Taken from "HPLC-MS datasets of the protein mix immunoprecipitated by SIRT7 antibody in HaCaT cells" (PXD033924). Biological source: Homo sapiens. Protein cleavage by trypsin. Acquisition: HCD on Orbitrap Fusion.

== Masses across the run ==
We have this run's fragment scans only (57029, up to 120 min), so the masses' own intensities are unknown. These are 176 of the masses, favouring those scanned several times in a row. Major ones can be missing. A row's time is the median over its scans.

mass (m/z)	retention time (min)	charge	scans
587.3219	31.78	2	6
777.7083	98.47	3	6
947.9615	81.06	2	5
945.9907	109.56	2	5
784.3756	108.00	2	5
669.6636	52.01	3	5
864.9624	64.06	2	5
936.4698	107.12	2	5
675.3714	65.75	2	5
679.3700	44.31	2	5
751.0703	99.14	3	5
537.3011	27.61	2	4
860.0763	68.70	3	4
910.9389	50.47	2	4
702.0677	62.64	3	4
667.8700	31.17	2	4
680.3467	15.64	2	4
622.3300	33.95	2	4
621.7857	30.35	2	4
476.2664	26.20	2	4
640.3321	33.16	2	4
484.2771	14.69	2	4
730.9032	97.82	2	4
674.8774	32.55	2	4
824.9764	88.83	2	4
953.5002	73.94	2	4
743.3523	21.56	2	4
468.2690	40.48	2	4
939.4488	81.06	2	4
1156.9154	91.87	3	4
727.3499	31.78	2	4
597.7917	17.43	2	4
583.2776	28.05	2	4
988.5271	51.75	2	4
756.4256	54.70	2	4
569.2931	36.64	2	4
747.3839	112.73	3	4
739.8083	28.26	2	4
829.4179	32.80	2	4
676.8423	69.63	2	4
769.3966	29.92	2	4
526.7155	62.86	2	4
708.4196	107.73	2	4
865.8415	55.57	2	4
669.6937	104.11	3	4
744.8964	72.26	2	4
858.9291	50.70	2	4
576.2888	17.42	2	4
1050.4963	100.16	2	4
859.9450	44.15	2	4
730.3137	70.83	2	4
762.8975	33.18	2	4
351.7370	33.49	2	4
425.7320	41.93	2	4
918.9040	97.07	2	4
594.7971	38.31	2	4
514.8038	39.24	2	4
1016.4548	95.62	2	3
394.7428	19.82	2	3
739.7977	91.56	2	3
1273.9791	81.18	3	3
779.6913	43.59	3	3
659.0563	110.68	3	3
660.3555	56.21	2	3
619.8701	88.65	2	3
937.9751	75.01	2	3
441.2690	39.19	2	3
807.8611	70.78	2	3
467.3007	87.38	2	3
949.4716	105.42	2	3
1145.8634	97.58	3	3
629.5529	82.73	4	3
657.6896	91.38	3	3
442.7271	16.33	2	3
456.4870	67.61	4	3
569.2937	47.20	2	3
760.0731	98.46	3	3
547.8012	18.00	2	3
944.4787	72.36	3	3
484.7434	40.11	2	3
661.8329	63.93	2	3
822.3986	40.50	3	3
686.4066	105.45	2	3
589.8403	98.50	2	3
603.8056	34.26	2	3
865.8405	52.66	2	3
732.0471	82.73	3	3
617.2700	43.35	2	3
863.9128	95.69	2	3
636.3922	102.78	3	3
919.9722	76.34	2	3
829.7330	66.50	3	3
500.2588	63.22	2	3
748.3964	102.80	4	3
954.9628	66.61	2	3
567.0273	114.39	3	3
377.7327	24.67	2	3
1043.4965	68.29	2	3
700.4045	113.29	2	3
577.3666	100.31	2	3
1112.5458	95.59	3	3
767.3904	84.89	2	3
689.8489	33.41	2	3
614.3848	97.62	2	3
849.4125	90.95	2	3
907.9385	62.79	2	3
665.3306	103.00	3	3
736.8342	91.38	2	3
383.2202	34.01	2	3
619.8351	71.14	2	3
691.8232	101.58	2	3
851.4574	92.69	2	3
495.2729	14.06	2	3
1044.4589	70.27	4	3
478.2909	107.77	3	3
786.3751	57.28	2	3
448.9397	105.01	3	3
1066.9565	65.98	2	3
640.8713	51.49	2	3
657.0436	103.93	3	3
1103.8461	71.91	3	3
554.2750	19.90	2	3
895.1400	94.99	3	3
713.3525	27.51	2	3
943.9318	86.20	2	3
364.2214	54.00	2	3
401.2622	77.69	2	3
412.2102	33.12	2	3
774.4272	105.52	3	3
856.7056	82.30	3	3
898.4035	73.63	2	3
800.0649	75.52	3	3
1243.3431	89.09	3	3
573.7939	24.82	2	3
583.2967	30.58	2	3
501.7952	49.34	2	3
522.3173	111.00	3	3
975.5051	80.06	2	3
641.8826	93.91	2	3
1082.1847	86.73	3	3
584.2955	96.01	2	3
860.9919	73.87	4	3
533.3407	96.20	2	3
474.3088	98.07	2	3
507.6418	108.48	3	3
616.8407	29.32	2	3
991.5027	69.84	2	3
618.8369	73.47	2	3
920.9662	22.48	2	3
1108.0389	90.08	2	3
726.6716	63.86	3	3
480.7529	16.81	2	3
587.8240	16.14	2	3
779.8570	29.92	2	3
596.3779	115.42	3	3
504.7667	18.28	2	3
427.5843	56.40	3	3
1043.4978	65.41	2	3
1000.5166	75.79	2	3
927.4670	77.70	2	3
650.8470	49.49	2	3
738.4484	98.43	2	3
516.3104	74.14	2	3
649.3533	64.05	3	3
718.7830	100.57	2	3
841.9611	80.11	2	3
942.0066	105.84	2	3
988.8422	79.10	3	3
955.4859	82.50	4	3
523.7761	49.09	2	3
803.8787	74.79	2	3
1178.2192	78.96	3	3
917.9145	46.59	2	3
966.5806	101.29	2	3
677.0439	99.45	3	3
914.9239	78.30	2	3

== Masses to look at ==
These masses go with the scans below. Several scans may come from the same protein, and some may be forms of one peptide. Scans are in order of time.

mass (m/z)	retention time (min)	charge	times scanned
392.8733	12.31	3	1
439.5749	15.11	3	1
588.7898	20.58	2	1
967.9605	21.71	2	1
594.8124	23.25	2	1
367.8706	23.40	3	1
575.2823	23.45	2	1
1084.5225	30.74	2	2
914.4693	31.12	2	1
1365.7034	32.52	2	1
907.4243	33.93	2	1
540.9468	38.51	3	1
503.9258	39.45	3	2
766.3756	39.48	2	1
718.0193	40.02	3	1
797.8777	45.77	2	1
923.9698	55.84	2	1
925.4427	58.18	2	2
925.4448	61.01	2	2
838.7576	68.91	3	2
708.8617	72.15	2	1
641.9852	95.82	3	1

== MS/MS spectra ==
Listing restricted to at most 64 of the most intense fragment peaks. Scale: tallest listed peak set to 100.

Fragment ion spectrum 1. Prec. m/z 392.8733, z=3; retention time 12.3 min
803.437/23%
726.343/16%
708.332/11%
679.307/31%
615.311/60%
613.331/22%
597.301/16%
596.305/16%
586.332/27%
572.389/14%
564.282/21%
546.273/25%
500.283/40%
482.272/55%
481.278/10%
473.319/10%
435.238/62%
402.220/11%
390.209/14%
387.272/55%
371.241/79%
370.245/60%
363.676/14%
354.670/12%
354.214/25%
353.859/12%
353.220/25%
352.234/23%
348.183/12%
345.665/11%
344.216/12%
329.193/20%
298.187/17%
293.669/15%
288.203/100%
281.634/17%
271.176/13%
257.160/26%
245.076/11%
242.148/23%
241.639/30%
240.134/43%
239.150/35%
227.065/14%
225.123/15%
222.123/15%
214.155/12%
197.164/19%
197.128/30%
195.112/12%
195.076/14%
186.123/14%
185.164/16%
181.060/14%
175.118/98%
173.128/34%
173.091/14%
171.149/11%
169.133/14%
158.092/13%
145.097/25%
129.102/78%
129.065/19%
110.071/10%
Hits: {"KQLQDEM[+15.9949]LR": 0.99}
Source protein: Prelamin-A/C (LMNA, P02545)
Annotated peaks:
m/z 175.118: y(1)
m/z 288.203: y(2)
m/z 435.238: y(3)
m/z 564.282: y(4)
m/z 679.307: y(5)
m/z 257.160: b(2)
m/z 370.245: b(3)
m/z 613.331: b(5)
m/z 158.092: y(1)-NH3
m/z 271.176: y(2)-NH3
m/z 371.241: y(3)-CH4SO
m/z 500.283: y(4)-CH4SO
m/z 546.273: y(4)-H2O
m/z 615.311: y(5)-CH4SO
m/z 239.150: b(2)-H2O
m/z 240.134: b(2)-NH3
m/z 352.234: b(3)-H2O
m/z 353.220: b(3)-NH3
m/z 481.278: b(4)-NH3
m/z 596.305: b(5)-NH3

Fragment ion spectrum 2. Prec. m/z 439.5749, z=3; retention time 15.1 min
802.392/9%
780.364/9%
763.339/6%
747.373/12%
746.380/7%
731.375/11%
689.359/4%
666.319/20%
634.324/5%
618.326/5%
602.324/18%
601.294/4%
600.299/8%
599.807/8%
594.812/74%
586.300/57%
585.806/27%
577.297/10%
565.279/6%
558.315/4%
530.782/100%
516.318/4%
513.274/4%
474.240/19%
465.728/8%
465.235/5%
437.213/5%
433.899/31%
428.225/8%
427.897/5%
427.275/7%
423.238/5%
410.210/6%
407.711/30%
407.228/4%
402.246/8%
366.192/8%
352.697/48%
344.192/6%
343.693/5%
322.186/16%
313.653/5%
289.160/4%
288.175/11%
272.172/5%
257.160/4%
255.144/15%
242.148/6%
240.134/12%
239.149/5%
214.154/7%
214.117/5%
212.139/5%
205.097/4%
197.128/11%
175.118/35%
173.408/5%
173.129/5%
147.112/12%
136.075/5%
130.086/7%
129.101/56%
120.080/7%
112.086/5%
Hits: {"KQLQDEMLRR": 0.99}
Source protein: Prelamin-A/C (LMNA, P02545)
Annotated peaks:
m/z 175.118: y(1)
m/z 288.175: y(4)^2
m/z 352.697: y(5)^2
m/z 410.210: y(6)^2
m/z 474.240: y(7)^2
m/z 530.782: y(8)^2
m/z 594.812: y(9)^2
m/z 257.160: b(2)
m/z 437.213: b(7)^2
m/z 427.275: y(3)-NH3
m/z 558.315: y(4)-NH3
m/z 343.693: y(5)-H2O^2
m/z 802.392: y(6)-NH3
m/z 465.235: y(7)-H2O^2
m/z 465.728: y(7)-NH3^2
m/z 585.806: y(9)-H2O^2
m/z 586.300: y(9)-NH3^2
m/z 239.149: b(2)-H2O
m/z 240.134: b(2)-NH3
m/z 120.080: b(2)-H2O^2
m/z 433.899: parent-NH3^3
m/z 214.154: int. QL-CO
m/z 242.148: int. QL
m/z 112.086: Imm-R-NH3
Apparently also in the isolation window: NTKQEIAEINR (3+, m/z 439.24): y(2) 289.160, b(3) 344.192, y(3) 402.246, b(5) 601.294, y(5) 602.324

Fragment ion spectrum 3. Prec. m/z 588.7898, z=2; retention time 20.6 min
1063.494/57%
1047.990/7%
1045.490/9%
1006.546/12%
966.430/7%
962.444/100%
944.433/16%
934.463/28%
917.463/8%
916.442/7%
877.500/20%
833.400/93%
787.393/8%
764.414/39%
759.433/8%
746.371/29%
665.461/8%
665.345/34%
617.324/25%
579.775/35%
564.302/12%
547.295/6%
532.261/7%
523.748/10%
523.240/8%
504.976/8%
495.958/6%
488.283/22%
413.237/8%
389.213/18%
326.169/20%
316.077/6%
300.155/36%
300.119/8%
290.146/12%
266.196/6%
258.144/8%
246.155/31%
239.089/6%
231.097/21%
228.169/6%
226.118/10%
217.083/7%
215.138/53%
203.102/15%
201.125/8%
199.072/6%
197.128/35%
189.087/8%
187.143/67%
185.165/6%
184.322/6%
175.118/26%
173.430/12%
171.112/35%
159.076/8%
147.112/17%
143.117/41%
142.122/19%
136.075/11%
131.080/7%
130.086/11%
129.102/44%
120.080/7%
Hits: {"ITESEEVVS[+27.9949]R": 0.90}
Source protein: Prelamin-A/C (LMNA, P02545)
Annotated peaks:
m/z 175.118: y(1)
m/z 290.146: y(2)
m/z 389.213: y(3)
m/z 488.283: y(4)
m/z 617.324: y(5)
m/z 746.371: y(6)
m/z 833.400: y(7)
m/z 962.444: y(8)
m/z 1063.494: y(9)
m/z 215.138: b(2)
m/z 944.433: y(8)-H2O
m/z 1045.490: y(9)-H2O
m/z 523.240: y(9)-H2O^2
m/z 197.128: b(2)-H2O
m/z 326.169: b(3)-H2O
m/z 187.143: a(2)
m/z 189.087: int. ES-CO
m/z 199.072: int. ES-H2O
m/z 203.102: int. TE-CO
m/z 217.083: int. ES
m/z 231.097: int. TE

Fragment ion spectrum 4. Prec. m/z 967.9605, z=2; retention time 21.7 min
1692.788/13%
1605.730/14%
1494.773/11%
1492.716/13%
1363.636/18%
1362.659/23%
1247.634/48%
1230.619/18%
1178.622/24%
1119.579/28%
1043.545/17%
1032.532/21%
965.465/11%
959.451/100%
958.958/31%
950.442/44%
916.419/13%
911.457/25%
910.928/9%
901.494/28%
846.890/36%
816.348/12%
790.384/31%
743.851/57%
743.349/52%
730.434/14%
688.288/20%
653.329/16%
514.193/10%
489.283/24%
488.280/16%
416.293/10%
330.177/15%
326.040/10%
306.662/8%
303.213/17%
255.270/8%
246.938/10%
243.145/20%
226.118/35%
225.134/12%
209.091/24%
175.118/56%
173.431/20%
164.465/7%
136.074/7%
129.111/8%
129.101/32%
Hits: {"NKSNEDQSMGNWQIKR": 0.99}
Source protein: Prelamin-A/C (LMNA, P02545)
Annotated peaks:
m/z 175.118: y(1)
m/z 303.213: y(2)
m/z 416.293: y(3)
m/z 730.434: y(5)
m/z 901.494: y(7)
m/z 1032.532: y(8)
m/z 1119.579: y(9)
m/z 1247.634: y(10)
m/z 1362.659: y(11)
m/z 1605.730: y(13)
m/z 1692.788: y(14)
m/z 846.890: y(14)^2
m/z 910.928: y(15)^2
m/z 243.145: b(2)
m/z 330.177: b(3)
m/z 688.288: b(6)
m/z 816.348: b(7)
m/z 1230.619: y(10)-NH3
m/z 225.134: b(2)-H2O
m/z 226.118: b(2)-NH3
m/z 958.958: parent-H2O^2
m/z 959.451: parent-NH3^2

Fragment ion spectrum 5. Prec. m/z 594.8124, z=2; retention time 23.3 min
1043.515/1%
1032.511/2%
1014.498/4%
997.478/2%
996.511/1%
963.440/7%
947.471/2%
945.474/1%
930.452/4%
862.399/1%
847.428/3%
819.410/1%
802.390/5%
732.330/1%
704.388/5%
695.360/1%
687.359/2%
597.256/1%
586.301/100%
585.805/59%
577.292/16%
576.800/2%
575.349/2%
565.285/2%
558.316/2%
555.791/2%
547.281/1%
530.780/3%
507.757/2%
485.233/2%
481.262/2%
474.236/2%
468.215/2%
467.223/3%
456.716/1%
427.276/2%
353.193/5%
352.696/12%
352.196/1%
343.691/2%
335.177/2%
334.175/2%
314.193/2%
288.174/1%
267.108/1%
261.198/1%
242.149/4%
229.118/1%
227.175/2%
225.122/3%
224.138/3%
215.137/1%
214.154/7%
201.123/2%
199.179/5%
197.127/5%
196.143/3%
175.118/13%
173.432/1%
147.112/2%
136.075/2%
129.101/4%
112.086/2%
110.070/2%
Relative to scan 2, the neutral mass is about 128.09 Da lighter. The peaks in common include that scan's y(1), y(4)^2, y(5)^2, y(7)^2 and y(8)^2.
Hits: {"QLQDEMLRR": 0.99}
Source protein: Prelamin-A/C (LMNA, P02545)
Annotated peaks:
m/z 175.118: y(1)
m/z 575.349: y(4)
m/z 288.174: y(4)^2
m/z 704.388: y(5)
m/z 352.696: y(5)^2
m/z 819.410: y(6)
m/z 947.471: y(7)
m/z 474.236: y(7)^2
m/z 530.780: y(8)^2
m/z 242.149: b(2)
m/z 485.233: b(4)
m/z 1014.498: b(8)
m/z 507.757: b(8)^2
m/z 314.193: y(2)-NH3
m/z 427.276: y(3)-NH3
m/z 558.316: y(4)-NH3
m/z 687.359: y(5)-NH3
m/z 343.691: y(5)-H2O^2
m/z 802.390: y(6)-NH3
m/z 930.452: y(7)-NH3
m/z 1043.515: y(8)-NH3
m/z 224.138: b(2)-H2O
m/z 225.122: b(2)-NH3
m/z 352.196: b(3)-H2O
m/z 467.223: b(4)-H2O
m/z 597.256: b(5)-NH3
m/z 997.478: b(8)-NH3
m/z 214.154: a(2)
m/z 585.805: parent-H2O^2
m/z 586.301: parent-NH3^2
m/z 112.086: Imm-R-NH3

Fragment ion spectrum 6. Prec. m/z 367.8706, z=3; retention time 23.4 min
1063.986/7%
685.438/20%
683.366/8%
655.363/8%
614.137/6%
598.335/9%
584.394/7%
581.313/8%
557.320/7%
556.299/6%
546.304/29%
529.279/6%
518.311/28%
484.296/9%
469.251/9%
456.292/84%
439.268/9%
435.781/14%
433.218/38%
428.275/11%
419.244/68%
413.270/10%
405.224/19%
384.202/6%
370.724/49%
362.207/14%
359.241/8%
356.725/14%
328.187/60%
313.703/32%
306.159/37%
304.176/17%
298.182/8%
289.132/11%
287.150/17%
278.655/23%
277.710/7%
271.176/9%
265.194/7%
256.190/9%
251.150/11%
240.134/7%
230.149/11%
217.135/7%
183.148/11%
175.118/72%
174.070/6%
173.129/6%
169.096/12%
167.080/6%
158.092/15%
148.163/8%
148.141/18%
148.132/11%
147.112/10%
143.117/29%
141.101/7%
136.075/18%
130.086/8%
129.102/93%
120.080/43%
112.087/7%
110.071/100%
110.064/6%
Hits: {"FRELHLMR": 0.99}
Source protein: Pre-mRNA-splicing factor SYF2 (SYF2, O95926)
Annotated peaks:
m/z 175.118: y(1)
m/z 306.159: y(2)
m/z 419.244: y(3)
m/z 556.299: y(4)
m/z 278.655: y(4)^2
m/z 304.176: b(2)
m/z 433.218: b(3)
m/z 546.304: b(4)
m/z 683.366: b(5)
m/z 158.092: y(1)-NH3
m/z 289.132: y(2)-NH3
m/z 469.251: y(7)-NH3^2
m/z 287.150: b(2)-NH3
m/z 529.279: b(4)-NH3
m/z 405.224: a(3)
m/z 518.311: a(4)
m/z 655.363: a(5)
m/z 251.150: int. LH
m/z 110.071: Imm-H
m/z 112.087: Imm-R-NH3
m/z 120.080: Imm-F

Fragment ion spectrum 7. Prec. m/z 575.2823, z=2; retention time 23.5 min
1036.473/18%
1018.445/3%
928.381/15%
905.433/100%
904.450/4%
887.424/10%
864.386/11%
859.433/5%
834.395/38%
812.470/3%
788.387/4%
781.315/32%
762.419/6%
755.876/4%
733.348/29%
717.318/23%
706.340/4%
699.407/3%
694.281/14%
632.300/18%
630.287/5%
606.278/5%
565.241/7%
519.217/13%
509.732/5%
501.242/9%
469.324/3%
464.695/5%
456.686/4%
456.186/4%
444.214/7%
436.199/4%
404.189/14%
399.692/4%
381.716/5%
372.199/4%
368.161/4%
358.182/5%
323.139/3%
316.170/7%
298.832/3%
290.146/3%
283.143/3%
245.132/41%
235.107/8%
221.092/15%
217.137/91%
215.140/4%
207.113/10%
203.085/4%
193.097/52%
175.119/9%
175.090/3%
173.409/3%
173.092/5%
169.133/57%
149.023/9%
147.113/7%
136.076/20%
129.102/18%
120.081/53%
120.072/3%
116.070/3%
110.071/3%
Hits: {"IMATTIDNS[+27.9949]R": 0.90}
Source protein: Keratin, type I cytoskeletal 15 (KRT15, P19012) (or a close relative)
Annotated peaks:
m/z 175.119: y(1)
m/z 290.146: y(2)
m/z 404.189: y(3)
m/z 519.217: y(4)
m/z 632.300: y(5)
m/z 733.348: y(6)
m/z 834.395: y(7)
m/z 905.433: y(8)
m/z 1036.473: y(9)
m/z 245.132: b(2)
m/z 316.170: b(3)
m/z 887.424: y(8)-H2O
m/z 444.214: y(8)-H2O^2
m/z 509.732: y(9)-H2O^2
m/z 217.137: a(2)
m/z 173.092: int. AT
m/z 175.090: int. MA-CO
m/z 203.085: int. MA
m/z 215.140: int. TI

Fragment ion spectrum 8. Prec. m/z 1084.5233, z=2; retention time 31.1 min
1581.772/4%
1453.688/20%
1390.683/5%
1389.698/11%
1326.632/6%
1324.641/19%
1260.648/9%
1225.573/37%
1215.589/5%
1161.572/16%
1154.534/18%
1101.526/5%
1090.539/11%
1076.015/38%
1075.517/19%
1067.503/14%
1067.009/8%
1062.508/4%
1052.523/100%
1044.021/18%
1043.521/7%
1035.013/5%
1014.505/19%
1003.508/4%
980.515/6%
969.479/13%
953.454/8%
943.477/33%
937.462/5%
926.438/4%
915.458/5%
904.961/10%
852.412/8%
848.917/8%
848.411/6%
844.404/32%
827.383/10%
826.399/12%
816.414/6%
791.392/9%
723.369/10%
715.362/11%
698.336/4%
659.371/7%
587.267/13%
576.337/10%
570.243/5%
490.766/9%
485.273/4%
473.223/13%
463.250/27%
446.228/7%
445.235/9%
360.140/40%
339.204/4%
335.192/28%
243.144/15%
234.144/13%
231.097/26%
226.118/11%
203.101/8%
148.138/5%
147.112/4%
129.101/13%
Hits: {"TEELNKEVASNTEM[+15.9949]IQTSK": 0.99}
Source protein: Keratin, type I cytoskeletal 15 (KRT15, P19012) (or a close relative)
Annotated peaks:
m/z 147.112: y(1)
m/z 234.144: y(2)
m/z 335.192: y(3)
m/z 463.250: y(4)
m/z 576.337: y(5)
m/z 723.369: y(6)
m/z 852.412: y(7)
m/z 953.454: y(8)
m/z 1067.503: y(9)
m/z 1154.534: y(10)
m/z 1225.573: y(11)
m/z 1324.641: y(12)
m/z 1453.688: y(13)
m/z 1581.772: y(14)
m/z 791.392: y(14)^2
m/z 848.411: y(15)^2
m/z 904.961: y(16)^2
m/z 969.479: y(17)^2
m/z 231.097: b(2)
m/z 360.140: b(3)
m/z 473.223: b(4)
m/z 587.267: b(5)
m/z 715.362: b(6)
m/z 844.404: b(7)
m/z 943.477: b(8)
m/z 1014.505: b(9)
m/z 1215.589: b(11)
m/z 129.101: y(1)-H2O
m/z 445.235: y(4)-H2O
m/z 446.228: y(4)-NH3
m/z 659.371: y(6)-CH4SO
m/z 1003.508: y(9)-CH4SO
m/z 1090.539: y(10)-CH4SO
m/z 1161.572: y(11)-CH4SO
m/z 1260.648: y(12)-CH4SO
m/z 570.243: b(5)-NH3
m/z 698.336: b(6)-NH3
m/z 826.399: b(7)-H2O
m/z 827.383: b(7)-NH3
m/z 926.438: b(8)-NH3
m/z 203.101: a(2)
m/z 816.414: a(7)
m/z 1052.523: parent-CH4SO^2
m/z 1075.517: parent-H2O^2
m/z 1076.015: parent-NH3^2
m/z 243.144: int. NK
m/z 485.273: int. ELNK
m/z 848.917: y(15)^2 13C

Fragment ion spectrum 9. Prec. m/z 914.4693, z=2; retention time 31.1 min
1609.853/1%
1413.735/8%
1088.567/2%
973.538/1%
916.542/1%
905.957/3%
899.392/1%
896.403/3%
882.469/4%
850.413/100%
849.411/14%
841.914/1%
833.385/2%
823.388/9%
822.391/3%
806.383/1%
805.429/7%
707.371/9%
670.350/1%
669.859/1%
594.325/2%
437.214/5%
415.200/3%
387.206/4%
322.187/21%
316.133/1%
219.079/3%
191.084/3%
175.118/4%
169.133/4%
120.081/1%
Hits: {"M[+15.9949]APVPLDDSNRPASLTK": 0.90}
Source protein: Bcl-2-associated transcription factor 1 (BCLAF1, Q9NYF8)
Annotated peaks:
m/z 973.538: y(9)
m/z 1088.567: y(10)
m/z 1413.735: y(13)
m/z 707.371: y(13)^2
m/z 1609.853: y(15)
m/z 805.429: y(15)^2
m/z 219.079: b(2)
m/z 316.133: b(3)
m/z 415.200: b(4)
m/z 191.084: a(2)
m/z 387.206: a(4)
m/z 882.469: parent-CH4SO^2
m/z 905.957: parent-NH3^2

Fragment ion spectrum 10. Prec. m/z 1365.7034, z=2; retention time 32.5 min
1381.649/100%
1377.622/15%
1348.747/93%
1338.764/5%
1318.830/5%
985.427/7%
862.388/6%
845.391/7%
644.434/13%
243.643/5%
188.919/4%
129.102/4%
Hits: {"KSGFSPVRYGQC[+71.0371]WVFAGTLNTALR isolated at M+1": 0.45, "something else": 0.55}
Source protein: Protein-glutamine gamma-glutamyltransferase E (TGM3, Q08188), if the peptide is right
Annotated peaks:
m/z 1348.747: y(12)
m/z 1381.649: b(12)

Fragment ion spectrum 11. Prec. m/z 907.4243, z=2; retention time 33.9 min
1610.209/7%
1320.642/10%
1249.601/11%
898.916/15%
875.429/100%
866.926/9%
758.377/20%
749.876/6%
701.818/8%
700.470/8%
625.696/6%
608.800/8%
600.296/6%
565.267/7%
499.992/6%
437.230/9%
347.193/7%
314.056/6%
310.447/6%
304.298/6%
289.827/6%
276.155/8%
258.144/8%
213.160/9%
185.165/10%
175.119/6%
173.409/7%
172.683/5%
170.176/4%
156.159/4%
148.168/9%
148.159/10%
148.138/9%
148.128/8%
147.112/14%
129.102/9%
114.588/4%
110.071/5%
Hits: {"VLAEMREQYEAM[+15.9949]AEK": 0.90}
Source protein: Keratin, type I cytoskeletal 15 (KRT15, P19012) (or a close relative)
Annotated peaks:
m/z 147.112: y(1)
m/z 276.155: y(2)
m/z 347.193: y(3)
m/z 565.267: y(5)
m/z 213.160: b(2)
m/z 1249.601: b(10)
m/z 1320.642: b(11)
m/z 129.102: y(1)-H2O
m/z 258.144: y(2)-H2O
m/z 185.165: a(2)
m/z 875.429: parent-CH4SO^2
m/z 898.916: parent-NH3^2

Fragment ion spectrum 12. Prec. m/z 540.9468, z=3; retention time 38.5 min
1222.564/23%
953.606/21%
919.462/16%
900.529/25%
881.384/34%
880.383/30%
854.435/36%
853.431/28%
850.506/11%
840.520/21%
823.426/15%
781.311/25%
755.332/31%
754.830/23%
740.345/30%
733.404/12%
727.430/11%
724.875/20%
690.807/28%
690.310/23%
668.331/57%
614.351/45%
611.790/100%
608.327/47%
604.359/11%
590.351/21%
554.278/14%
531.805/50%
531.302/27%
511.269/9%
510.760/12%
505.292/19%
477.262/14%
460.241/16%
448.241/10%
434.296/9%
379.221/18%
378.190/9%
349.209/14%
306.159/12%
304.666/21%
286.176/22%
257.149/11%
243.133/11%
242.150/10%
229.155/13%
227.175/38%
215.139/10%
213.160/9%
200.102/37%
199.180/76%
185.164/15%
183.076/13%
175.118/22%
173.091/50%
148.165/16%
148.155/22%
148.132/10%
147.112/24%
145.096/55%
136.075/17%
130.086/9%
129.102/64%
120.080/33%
Hits: {"TALIN[+0.9840]STGEEVAMRK": 0.99}
Source protein: Prelamin-A/C (LMNA, P02545)
Annotated peaks:
m/z 147.112: y(1)
m/z 505.292: y(4)
m/z 604.359: y(5)
m/z 733.404: y(6)
m/z 919.462: y(8)
m/z 460.241: y(8)^2
m/z 510.760: y(9)^2
m/z 554.278: y(10)^2
m/z 1222.564: y(11)
m/z 611.790: y(11)^2
m/z 668.331: y(12)^2
m/z 724.875: y(13)^2
m/z 173.091: b(2)
m/z 286.176: b(3)
m/z 129.102: y(1)-H2O
m/z 130.086: y(1)-NH3
m/z 145.096: a(2)

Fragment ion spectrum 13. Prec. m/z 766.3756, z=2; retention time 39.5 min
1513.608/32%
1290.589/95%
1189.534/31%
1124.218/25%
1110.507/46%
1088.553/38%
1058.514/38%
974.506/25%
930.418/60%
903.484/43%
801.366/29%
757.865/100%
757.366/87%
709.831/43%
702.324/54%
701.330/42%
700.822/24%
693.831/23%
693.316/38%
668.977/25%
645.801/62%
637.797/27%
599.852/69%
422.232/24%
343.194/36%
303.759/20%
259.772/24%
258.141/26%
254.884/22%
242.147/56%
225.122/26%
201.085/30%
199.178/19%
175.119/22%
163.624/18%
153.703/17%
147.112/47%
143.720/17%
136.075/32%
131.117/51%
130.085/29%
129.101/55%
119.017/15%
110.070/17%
Hits: {"LQTMKEELDFQK, carrying a sodium ion in place of a proton (+21.982 Da) at an undetermined site": 0.90}
Source protein: Prelamin-A/C (LMNA, P02545)
Annotated peaks:
m/z 147.112: y(1)
m/z 422.232: y(3)
m/z 801.366: y(6)
m/z 930.418: y(7)
m/z 1058.514: y(8)
m/z 1189.534: y(9)
m/z 1290.589: y(10)
m/z 645.801: y(10)^2
m/z 709.831: y(11)^2
m/z 242.147: b(2)
m/z 343.194: b(3)
m/z 1110.507: b(9)
m/z 693.316: b(11)^2
m/z 129.101: y(1)-H2O
m/z 130.085: y(1)-NH3
m/z 258.141: y(2)-NH3
m/z 700.822: y(11)-H2O^2
m/z 701.330: y(11)-NH3^2
m/z 225.122: b(2)-NH3
m/z 757.366: parent-H2O^2
m/z 757.865: parent-NH3^2

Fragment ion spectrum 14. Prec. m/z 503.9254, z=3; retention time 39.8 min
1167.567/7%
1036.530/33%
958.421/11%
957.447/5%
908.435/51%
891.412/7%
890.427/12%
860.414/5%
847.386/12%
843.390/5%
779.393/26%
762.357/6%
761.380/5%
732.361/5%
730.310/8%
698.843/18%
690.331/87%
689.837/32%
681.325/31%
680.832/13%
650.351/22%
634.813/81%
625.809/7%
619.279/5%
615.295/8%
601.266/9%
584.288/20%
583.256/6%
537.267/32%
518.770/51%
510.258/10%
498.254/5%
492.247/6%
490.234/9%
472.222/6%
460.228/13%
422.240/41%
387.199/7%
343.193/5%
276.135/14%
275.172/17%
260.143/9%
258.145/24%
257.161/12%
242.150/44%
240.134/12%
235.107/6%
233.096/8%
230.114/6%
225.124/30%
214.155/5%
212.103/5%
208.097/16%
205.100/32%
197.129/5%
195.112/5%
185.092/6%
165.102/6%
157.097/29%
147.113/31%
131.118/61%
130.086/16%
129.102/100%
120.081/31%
Compared with scan 13, this peptide measures about 21.98 Da lighter. Shared peaks include scan 13's b(2), b(3), y(1) and y(3). Moved by the same mass, divided by the ion's charge: scan 13's y(6) to 779.393, y(7) to 908.435, y(8) to 1036.530, y(9) to 1167.567, y(10)^2 to 634.813.
Hits: {"LQTMKEELDFQK": 0.99}
Source protein: Prelamin-A/C (LMNA, P02545)
Annotated peaks:
m/z 147.113: y(1)
m/z 275.172: y(2)
m/z 422.240: y(3)
m/z 537.267: y(4)
m/z 650.351: y(5)
m/z 779.393: y(6)
m/z 908.435: y(7)
m/z 1036.530: y(8)
m/z 518.770: y(8)^2
m/z 1167.567: y(9)
m/z 584.288: y(9)^2
m/z 634.813: y(10)^2
m/z 698.843: y(11)^2
m/z 242.150: b(2)
m/z 343.193: b(3)
m/z 860.414: b(7)
m/z 129.102: y(1)-H2O
m/z 130.086: y(1)-NH3
m/z 257.161: y(2)-H2O
m/z 258.145: y(2)-NH3
m/z 761.380: y(6)-H2O
m/z 890.427: y(7)-H2O
m/z 891.412: y(7)-NH3
m/z 510.258: y(8)-NH3^2
m/z 625.809: y(10)-H2O^2
m/z 689.837: y(11)-H2O^2
m/z 690.331: y(11)-NH3^2
m/z 225.124: b(2)-NH3
m/z 843.390: b(7)-NH3
m/z 214.155: a(2)
m/z 498.254: parent-NH3^3
m/z 205.100: int. TM-CO
m/z 212.103: int. QT-H2O
m/z 230.114: int. QT
m/z 233.096: int. TM
m/z 260.143: int. MK
m/z 276.135: int. FQ
m/z 490.234: int. TMKE
m/z 120.081: Imm-F

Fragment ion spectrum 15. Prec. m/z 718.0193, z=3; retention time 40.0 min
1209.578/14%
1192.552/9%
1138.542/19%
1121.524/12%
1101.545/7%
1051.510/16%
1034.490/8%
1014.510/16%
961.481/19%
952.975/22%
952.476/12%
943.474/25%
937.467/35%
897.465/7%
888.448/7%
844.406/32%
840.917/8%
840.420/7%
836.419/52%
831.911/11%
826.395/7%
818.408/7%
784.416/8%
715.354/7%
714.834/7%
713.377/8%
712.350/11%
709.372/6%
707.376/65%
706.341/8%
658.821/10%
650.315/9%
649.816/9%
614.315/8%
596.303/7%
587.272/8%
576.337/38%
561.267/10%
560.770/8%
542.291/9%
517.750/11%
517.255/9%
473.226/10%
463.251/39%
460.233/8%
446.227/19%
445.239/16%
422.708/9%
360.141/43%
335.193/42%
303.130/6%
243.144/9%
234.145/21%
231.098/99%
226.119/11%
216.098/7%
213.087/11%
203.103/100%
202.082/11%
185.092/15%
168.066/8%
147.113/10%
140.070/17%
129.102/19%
Relative to scan 8, the neutral mass is about 16.00 Da lighter. Recurring here: that scan's b(7), b(8), b(9), y(1), y(2), y(3), y(4) and y(5). Shifted by that mass: scan 8's y(6) to 707.376, y(7) to 836.419, y(8) to 937.467, y(9) to 1051.510, y(10) to 1138.542.
Hits: {"TEELNKEVASNTEMIQTSK": 0.99}
Source protein: Keratin, type I cytoskeletal 15 (KRT15, P19012) (or a close relative)
Annotated peaks:
m/z 147.113: y(1)
m/z 234.145: y(2)
m/z 335.193: y(3)
m/z 463.251: y(4)
m/z 576.337: y(5)
m/z 707.376: y(6)
m/z 836.419: y(7)
m/z 937.467: y(8)
m/z 1051.510: y(9)
m/z 1138.542: y(10)
m/z 1209.578: y(11)
m/z 840.420: y(15)^2
m/z 961.481: y(17)^2
m/z 231.098: b(2)
m/z 360.141: b(3)
m/z 473.226: b(4)
m/z 587.272: b(5)
m/z 844.406: b(7)
m/z 422.708: b(7)^2
m/z 943.474: b(8)
m/z 1014.510: b(9)
m/z 1101.545: b(10)
m/z 658.821: b(12)^2
m/z 129.102: y(1)-H2O
m/z 445.239: y(4)-H2O
m/z 446.227: y(4)-NH3
m/z 818.408: y(7)-H2O
m/z 460.233: y(8)-H2O^2
m/z 1034.490: y(9)-NH3
m/z 517.255: y(9)-H2O^2
m/z 517.750: y(9)-NH3^2
m/z 1121.524: y(10)-NH3
m/z 560.770: y(10)-H2O^2
m/z 561.267: y(10)-NH3^2
m/z 1192.552: y(11)-NH3
m/z 831.911: y(15)-NH3^2
m/z 888.448: y(16)-NH3^2
m/z 952.476: y(17)-H2O^2
m/z 952.975: y(17)-NH3^2
m/z 213.087: b(2)-H2O
m/z 826.395: b(7)-H2O
m/z 649.816: b(12)-H2O^2
m/z 714.834: b(13)-NH3^2
m/z 203.103: a(2)
m/z 712.350: parent-NH3^3
m/z 202.082: int. SN
m/z 216.098: int. NT
m/z 243.144: int. NK
m/z 303.130: int. SNT
m/z 650.315: b(12)-H2O^2 13C
m/z 840.917: y(15)^2 13C

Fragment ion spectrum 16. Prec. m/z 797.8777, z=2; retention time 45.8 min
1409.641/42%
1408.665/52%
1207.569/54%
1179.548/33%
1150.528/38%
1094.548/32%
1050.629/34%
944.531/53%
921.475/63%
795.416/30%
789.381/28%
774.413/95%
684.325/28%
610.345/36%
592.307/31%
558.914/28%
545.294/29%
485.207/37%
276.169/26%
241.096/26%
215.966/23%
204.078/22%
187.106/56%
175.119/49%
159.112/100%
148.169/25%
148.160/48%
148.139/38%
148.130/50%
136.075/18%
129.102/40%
Hits: {"SVGGSGGGS[+27.9949]FGDNLVTR": 0.40, "something else": 0.60}
Source protein: Prelamin-A/C (LMNA, P02545), if the peptide is right
Annotated peaks:
m/z 175.119: y(1)
m/z 276.169: y(2)
m/z 774.413: y(7)
m/z 921.475: y(8)
m/z 1150.528: y(11)
m/z 1207.569: y(12)
m/z 1408.665: y(15)
m/z 187.106: b(2)
m/z 159.112: a(2)

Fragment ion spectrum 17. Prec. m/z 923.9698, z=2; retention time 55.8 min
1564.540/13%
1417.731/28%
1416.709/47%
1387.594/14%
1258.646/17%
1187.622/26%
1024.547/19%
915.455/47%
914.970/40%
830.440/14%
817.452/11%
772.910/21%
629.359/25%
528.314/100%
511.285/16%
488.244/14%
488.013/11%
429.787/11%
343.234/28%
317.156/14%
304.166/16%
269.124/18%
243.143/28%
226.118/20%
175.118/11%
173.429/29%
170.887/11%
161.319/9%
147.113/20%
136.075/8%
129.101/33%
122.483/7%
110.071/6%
Hits: {"STNKGTAYTFFTPGNLK": 0.99}
Source protein: Probable ATP-dependent RNA helicase DDX17 (DDX17, Q92841)
Annotated peaks:
m/z 147.113: y(1)
m/z 528.314: y(5)
m/z 629.359: y(6)
m/z 1024.547: y(9)
m/z 1258.646: y(11)
m/z 1416.709: y(13)
m/z 772.910: y(14)^2
m/z 488.244: b(5)
m/z 129.101: y(1)-H2O
m/z 511.285: y(5)-NH3
m/z 914.970: parent-H2O^2
m/z 915.455: parent-NH3^2
m/z 243.143: int. NK
m/z 269.124: int. PGN
m/z 136.075: Imm-Y

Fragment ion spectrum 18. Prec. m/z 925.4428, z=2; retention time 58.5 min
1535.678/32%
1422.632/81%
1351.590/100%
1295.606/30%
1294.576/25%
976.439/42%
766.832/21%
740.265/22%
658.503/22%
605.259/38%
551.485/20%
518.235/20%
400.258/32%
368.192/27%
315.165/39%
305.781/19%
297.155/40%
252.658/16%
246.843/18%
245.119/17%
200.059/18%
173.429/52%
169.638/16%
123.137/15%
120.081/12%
Hits: {"GGSLLAGGGGFGGGSLSGGGGS[+27.9949]R": 0.35, "something else": 0.65}
Source protein: Keratin, type I cytoskeletal 15 (KRT15, P19012) (or a close relative), if the peptide is right
Annotated peaks:
m/z 518.235: y(6)
m/z 605.259: y(7)
m/z 976.439: y(12)
m/z 1294.576: y(16)
m/z 1351.590: y(17)
m/z 1422.632: y(18)
m/z 315.165: b(4)
m/z 297.155: b(4)-H2O
m/z 120.081: Imm-F

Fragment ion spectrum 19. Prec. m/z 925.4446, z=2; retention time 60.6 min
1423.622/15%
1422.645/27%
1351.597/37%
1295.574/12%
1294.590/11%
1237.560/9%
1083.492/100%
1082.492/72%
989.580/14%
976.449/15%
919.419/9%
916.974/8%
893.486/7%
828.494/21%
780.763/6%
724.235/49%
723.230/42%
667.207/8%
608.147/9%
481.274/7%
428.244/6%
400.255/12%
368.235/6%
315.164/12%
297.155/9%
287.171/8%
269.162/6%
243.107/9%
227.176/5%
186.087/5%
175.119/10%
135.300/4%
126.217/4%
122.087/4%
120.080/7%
Hits: {"GGSLLAGGGGFGGGSLSGGGGS[+27.9949]R": 0.10, "GGSLLAGGGGFGGGS[+27.9949]LSGGGGSR": 0.10, "GGSLLAGGGGFGGGSLS[+27.9949]GGGGSR": 0.10, "something else": 0.70}
Source protein: Keratin, type I cytoskeletal 15 (KRT15, P19012) (or a close relative), if the peptide is right
Annotated peaks, taking the likeliest candidate:
m/z 175.119: y(1)
m/z 919.419: y(11)
m/z 976.449: y(12)
m/z 1237.560: y(15)
m/z 1294.590: y(16)
m/z 1351.597: y(17)
m/z 1422.645: y(18)
m/z 315.164: b(4)
m/z 428.244: b(5)
m/z 297.155: b(4)-H2O
m/z 481.274: b(6)-H2O
m/z 287.171: a(4)
m/z 400.255: a(5)
m/z 186.087: int. AGG
m/z 243.107: int. AGGG
m/z 120.080: Imm-F

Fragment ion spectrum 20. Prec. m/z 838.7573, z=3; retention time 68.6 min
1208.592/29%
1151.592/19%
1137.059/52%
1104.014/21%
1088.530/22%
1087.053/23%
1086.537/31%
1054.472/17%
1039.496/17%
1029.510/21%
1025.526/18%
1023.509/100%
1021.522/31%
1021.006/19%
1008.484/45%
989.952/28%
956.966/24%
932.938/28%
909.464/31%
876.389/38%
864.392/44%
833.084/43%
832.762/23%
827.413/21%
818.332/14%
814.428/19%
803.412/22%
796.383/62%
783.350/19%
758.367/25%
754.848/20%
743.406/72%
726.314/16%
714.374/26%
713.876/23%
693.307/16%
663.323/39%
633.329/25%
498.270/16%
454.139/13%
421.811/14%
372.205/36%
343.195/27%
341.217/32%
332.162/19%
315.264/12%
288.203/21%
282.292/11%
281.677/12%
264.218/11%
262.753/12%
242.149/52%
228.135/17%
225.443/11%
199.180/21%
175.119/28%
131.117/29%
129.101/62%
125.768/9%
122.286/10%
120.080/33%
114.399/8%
Against scan 14, the neutral mass is about 1004.50 Da heavier. Shared peaks include scan 14's b(2) and b(3). Shifted by that mass, divided by the ion's charge: scan 14's y(1) to 1151.592 (y(9) here), y(8)^2 to 1021.006 (y(16)^2 here), y(9)^2 to 1086.537 (y(17)^2 here), y(10)^2 to 1137.059 (y(18)^2 here).
Hits: {"LQTMKEELDFQKNIYSEELR": 0.99}
Source protein: Prelamin-A/C (LMNA, P02545)
Annotated peaks:
m/z 175.119: y(1)
m/z 288.203: y(2)
m/z 796.383: y(6)
m/z 909.464: y(7)
m/z 1023.509: y(8)
m/z 1151.592: y(9)
m/z 713.876: y(11)^2
m/z 956.966: y(15)^2
m/z 1021.006: y(16)^2
m/z 1086.537: y(17)^2
m/z 1137.059: y(18)^2
m/z 242.149: b(2)
m/z 343.195: b(3)
m/z 1088.530: b(9)
m/z 832.762: parent-H2O^3
m/z 833.084: parent-NH3^3
m/z 120.080: Imm-F
m/z 714.374: y(11)^2 13C

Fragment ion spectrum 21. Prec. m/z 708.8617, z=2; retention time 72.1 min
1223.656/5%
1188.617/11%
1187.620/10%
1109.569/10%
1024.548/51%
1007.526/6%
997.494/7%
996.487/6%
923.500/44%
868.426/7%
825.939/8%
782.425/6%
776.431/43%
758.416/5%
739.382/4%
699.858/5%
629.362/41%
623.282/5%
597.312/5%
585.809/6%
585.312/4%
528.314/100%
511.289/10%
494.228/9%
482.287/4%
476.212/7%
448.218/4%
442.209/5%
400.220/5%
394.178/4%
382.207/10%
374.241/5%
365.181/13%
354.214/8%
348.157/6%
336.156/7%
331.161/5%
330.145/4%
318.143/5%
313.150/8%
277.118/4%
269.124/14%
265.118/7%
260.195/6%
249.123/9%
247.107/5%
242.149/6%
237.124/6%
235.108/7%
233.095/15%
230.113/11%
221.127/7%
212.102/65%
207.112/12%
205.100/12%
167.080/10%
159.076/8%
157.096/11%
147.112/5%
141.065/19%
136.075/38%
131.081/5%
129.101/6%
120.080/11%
Compared with scan 17, the neutral mass is about 430.22 Da lighter. The peaks in common include that scan's y(1), y(5), y(6) and y(9).
Hits: {"GTAYTFFTPGNLK": 0.99}
Source protein: Probable ATP-dependent RNA helicase DDX17 (DDX17, Q92841)
Annotated peaks:
m/z 147.112: y(1)
m/z 260.195: y(2)
m/z 374.241: y(3)
m/z 528.314: y(5)
m/z 629.362: y(6)
m/z 776.431: y(7)
m/z 923.500: y(8)
m/z 1024.548: y(9)
m/z 1187.620: y(10)
m/z 159.076: b(2)
m/z 230.113: b(3)
m/z 494.228: b(5)
m/z 129.101: y(1)-H2O
m/z 511.289: y(5)-NH3
m/z 758.416: y(7)-H2O
m/z 1007.526: y(9)-NH3
m/z 585.312: y(10)-H2O^2
m/z 141.065: b(2)-H2O
m/z 212.102: b(3)-H2O
m/z 476.212: b(5)-H2O
m/z 623.282: b(6)-H2O
m/z 131.081: a(2)
m/z 699.858: parent-H2O^2
m/z 207.112: int. AY-CO
m/z 221.127: int. TF-CO
m/z 235.108: int. AY
m/z 237.124: int. YT-CO
m/z 247.107: int. YT-H2O
m/z 249.123: int. TF
m/z 265.118: int. YT
m/z 269.124: int. PGN
m/z 318.143: int. TAY-H2O
m/z 336.156: int. TAY
m/z 382.207: int. PGNL
m/z 120.080: Imm-F
m/z 136.075: Imm-Y
m/z 585.809: y(10)-H2O^2 13C
m/z 1188.617: y(10) 13C
Apparently also in the isolation window: TMIQSPSGVILQEAADVHAR (3+, m/z 708.37): b(2) 233.095, y(4) 482.287, y(5) 597.312, y(7) 739.382, y(8) 868.426, y(9) 996.487, y(10) 1109.569

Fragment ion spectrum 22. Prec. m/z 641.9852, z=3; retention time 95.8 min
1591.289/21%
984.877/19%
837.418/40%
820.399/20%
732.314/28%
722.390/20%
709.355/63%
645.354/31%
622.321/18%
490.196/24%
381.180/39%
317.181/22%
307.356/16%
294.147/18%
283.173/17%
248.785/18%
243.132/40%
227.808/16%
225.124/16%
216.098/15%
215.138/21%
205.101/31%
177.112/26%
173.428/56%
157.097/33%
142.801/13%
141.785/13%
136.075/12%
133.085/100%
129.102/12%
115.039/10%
Hits: {"TMQELEIELQSQLSM[+15.9949]K": 0.90}
Source protein: Keratin, type I cytoskeletal 15 (KRT15, P19012) (or a close relative)
Annotated peaks:
m/z 294.147: y(2)
m/z 381.180: y(3)
m/z 622.321: y(5)
m/z 709.355: y(6)
m/z 837.418: y(7)
m/z 490.196: b(4)
m/z 732.314: b(6)
m/z 129.102: y(1)-H2O
m/z 317.181: y(3)-CH4SO
m/z 645.354: y(6)-CH4SO
m/z 205.101: a(2)

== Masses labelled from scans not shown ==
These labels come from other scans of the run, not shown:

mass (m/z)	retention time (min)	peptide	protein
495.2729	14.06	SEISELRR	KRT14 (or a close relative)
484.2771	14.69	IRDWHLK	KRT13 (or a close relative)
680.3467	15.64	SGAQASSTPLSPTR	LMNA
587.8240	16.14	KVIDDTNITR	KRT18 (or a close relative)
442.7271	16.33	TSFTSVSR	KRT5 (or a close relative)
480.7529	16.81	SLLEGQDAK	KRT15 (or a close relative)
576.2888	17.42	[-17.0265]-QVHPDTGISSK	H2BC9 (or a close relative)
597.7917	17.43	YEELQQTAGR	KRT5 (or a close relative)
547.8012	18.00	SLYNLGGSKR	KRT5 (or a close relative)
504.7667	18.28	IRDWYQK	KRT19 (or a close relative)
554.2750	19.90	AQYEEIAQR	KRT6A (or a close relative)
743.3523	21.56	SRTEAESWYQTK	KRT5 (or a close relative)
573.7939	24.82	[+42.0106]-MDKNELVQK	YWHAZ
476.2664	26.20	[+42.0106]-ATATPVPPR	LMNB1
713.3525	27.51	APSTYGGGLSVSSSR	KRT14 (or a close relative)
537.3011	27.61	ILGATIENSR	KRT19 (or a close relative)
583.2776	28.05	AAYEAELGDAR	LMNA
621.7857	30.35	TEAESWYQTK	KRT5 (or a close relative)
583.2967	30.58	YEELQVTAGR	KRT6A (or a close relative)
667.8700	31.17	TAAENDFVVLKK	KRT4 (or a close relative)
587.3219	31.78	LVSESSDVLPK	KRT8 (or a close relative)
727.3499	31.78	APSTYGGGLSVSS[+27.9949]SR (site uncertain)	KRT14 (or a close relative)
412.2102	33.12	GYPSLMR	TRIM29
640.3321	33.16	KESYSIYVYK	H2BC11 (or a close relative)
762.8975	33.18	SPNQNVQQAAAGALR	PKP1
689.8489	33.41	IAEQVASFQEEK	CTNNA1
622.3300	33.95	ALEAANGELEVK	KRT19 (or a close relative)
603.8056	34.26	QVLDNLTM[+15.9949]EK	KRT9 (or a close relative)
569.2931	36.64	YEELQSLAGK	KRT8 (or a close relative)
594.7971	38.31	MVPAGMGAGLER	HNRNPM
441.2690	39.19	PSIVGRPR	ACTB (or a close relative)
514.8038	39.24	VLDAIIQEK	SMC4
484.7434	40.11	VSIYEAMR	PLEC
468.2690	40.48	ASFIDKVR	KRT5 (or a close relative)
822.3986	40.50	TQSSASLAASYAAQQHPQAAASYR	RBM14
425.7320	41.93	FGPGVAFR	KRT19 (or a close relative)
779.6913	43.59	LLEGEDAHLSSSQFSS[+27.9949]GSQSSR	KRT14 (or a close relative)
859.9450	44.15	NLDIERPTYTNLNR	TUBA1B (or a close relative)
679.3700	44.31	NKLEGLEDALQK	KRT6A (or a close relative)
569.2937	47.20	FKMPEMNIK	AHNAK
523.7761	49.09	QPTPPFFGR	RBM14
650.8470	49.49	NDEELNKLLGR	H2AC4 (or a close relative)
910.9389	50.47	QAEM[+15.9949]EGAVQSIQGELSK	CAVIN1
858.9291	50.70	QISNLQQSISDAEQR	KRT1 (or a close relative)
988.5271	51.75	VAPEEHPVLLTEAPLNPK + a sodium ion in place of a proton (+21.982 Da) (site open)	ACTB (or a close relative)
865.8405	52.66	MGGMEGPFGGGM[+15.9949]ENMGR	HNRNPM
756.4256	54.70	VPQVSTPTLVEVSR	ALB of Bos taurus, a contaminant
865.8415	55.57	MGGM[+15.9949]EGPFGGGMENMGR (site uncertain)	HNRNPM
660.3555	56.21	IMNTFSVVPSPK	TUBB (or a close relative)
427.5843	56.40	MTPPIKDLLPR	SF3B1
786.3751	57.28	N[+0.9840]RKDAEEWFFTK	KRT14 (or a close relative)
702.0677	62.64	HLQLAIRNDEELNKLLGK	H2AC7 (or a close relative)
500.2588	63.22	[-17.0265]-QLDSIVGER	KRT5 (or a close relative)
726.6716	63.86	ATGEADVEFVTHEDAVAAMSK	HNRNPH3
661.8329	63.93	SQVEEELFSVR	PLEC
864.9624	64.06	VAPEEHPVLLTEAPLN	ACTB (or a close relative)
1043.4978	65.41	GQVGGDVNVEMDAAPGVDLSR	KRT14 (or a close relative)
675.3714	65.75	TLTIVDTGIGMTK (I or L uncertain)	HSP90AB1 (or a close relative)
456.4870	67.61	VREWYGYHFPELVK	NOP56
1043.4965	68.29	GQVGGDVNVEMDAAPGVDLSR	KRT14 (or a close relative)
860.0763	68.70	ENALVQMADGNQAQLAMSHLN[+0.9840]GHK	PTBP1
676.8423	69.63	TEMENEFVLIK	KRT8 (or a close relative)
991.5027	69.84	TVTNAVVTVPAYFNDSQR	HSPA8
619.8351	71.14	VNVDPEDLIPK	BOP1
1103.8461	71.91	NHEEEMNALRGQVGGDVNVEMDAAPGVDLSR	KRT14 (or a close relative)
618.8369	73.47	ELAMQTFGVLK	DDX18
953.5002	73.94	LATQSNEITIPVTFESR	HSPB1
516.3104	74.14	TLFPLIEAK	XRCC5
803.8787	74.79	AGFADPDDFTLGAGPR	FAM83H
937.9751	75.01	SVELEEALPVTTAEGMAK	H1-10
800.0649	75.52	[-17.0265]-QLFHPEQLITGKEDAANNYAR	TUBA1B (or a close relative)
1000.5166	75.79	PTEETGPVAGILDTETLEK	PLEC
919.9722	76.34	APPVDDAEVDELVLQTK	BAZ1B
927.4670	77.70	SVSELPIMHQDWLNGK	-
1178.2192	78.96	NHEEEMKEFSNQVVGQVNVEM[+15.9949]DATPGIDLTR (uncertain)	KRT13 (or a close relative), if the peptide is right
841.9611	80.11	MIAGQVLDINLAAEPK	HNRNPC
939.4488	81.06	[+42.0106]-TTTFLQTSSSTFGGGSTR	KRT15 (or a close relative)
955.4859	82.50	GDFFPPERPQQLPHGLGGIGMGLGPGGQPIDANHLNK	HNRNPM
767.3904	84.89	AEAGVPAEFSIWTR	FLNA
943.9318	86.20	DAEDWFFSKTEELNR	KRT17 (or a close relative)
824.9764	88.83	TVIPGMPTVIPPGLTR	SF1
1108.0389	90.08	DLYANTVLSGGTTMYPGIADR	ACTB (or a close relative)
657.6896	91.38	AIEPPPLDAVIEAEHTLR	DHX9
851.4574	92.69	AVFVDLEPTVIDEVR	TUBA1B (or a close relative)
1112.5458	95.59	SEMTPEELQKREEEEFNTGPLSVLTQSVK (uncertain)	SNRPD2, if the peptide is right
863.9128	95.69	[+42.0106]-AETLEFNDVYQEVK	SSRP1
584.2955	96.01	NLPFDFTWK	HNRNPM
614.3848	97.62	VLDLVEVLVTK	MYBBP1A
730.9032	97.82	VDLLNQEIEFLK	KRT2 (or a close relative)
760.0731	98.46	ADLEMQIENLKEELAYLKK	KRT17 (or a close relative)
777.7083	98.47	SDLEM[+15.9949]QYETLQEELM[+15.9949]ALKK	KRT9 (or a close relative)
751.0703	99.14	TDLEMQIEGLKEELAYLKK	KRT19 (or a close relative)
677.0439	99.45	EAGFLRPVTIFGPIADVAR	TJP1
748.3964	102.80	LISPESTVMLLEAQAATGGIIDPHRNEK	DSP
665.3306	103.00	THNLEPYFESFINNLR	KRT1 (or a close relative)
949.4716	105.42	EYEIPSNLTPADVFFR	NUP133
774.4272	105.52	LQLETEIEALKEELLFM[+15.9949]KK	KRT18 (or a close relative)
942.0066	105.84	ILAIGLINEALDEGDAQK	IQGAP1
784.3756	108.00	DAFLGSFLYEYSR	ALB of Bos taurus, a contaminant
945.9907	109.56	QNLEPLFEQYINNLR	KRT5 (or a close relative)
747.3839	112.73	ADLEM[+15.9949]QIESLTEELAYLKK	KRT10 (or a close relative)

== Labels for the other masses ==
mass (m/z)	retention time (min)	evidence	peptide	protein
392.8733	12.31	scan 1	KQLQDEM[+15.9949]LR	LMNA
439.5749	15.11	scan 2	KQLQDEMLRR	LMNA
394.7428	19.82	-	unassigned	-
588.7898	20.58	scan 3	ITESEEVVS[+27.9949]R	LMNA
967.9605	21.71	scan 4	NKSNEDQSMGNWQIKR	LMNA
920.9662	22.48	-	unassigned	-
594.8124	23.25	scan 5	QLQDEMLRR	LMNA
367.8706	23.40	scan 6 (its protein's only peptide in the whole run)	FRELHLMR	SYF2 (rests on one peptide)
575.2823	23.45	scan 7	IMATTIDNS[+27.9949]R	KRT15 (or a close relative)
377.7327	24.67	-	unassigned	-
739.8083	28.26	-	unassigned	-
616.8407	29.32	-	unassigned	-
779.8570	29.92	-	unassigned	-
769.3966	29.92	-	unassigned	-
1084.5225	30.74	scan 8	TEELNKEVASNTEM[+15.9949]IQTSK	KRT15 (or a close relative)
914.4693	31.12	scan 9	M[+15.9949]APVPLDDSNRPASLTK	BCLAF1
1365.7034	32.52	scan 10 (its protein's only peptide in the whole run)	KSGFSPVRYGQC[+71.0371]WVFAGTLNTALR isolated at M+1 (only a guess)	TGM3, if the peptide is right (rests on one peptide)
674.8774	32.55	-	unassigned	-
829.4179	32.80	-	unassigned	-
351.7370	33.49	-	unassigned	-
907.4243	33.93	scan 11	VLAEMREQYEAM[+15.9949]AEK	KRT15 (or a close relative)
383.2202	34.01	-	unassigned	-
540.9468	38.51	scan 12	TALIN[+0.9840]STGEEVAMRK	LMNA
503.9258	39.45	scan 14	LQTMKEELDFQK	LMNA
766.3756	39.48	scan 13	LQTMKEELDFQK and a sodium ion in place of a proton (+21.982 Da), position not fixed by the fragments	LMNA
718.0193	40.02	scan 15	TEELNKEVASNTEMIQTSK	KRT15 (or a close relative)
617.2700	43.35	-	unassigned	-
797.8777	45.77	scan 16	SVGGSGGGS[+27.9949]FGDNLVTR (only a guess)	LMNA, if the peptide is right
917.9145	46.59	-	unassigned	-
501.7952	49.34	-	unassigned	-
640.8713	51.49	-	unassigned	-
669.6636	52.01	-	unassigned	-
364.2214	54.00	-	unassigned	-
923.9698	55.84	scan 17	STNKGTAYTFFTPGNLK	DDX17
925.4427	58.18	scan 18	GGSLLAGGGGFGGGSLSGGGGS[+27.9949]R (only a guess)	KRT15 (or a close relative), if the peptide is right
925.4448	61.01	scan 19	GGSLLAGGGGFGGGSLSGGGGS[+27.9949]R (only a guess)	KRT15 (or a close relative), if the peptide is right
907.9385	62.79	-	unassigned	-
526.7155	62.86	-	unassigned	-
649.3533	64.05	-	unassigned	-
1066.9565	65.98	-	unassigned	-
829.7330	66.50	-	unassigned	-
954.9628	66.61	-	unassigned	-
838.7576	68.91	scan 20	LQTMKEELDFQKNIYSEELR	LMNA
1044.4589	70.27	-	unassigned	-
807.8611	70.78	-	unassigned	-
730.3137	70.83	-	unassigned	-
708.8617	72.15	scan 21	GTAYTFFTPGNLK	DDX17
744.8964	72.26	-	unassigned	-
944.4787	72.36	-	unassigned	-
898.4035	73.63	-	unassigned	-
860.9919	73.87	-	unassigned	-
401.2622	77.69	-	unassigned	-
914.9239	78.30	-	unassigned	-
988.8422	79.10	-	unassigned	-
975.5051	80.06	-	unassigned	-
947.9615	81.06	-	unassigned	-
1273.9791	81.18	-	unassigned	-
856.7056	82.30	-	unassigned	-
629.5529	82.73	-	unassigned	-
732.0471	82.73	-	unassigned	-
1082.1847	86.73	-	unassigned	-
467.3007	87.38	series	likely an ethoxylated polymer, one of a series 44.026 Da apart in neutral mass	-
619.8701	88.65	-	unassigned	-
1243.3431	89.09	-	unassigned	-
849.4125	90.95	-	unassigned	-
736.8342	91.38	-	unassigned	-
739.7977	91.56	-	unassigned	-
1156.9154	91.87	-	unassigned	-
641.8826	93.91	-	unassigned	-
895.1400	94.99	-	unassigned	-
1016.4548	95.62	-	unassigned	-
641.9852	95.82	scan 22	TMQELEIELQSQLSM[+15.9949]K	KRT15 (or a close relative)
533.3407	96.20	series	likely an ethoxylated polymer, one of a series 44.026 Da apart in neutral mass	-
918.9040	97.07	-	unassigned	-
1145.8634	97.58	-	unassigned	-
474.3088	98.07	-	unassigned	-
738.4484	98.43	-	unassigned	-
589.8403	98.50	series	likely an ethoxylated polymer, one of a series 44.026 Da apart in neutral mass	-
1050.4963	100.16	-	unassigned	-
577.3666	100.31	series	likely an ethoxylated polymer, one of a series 44.026 Da apart in neutral mass	-
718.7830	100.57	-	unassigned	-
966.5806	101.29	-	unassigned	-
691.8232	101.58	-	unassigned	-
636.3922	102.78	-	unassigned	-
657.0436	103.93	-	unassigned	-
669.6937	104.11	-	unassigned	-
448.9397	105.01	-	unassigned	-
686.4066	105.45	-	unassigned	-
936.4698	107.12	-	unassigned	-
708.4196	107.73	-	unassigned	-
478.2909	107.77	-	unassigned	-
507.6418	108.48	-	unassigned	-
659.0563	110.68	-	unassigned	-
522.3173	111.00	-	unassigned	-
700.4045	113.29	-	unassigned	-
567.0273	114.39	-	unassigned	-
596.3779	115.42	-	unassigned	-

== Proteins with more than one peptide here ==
- Scans 1, 2, 3, 4, 5, 12, 13, 14 and 20: 8 peptides of Prelamin-A/C (LMNA, P02545). These scans cover residues 63-72, 181-190, 197-216, 456-471 and 528-542 of its 664 residues. Scan 16 may belong here too.
- Scans 7, 8, 11, 15 and 22: 4 peptides of Keratin, type I cytoskeletal 15 (KRT15, P19012). These scans cover residues 167-176, 274-288, 301-319 and 328-343 of its 456 residues. Scans 18 and 19 may belong here too.
- Scans 17 and 21: 2 peptides of Probable ATP-dependent RNA helicase DDX17 (DDX17, Q92841). These scans cover residues 512-528 of its 729 residues.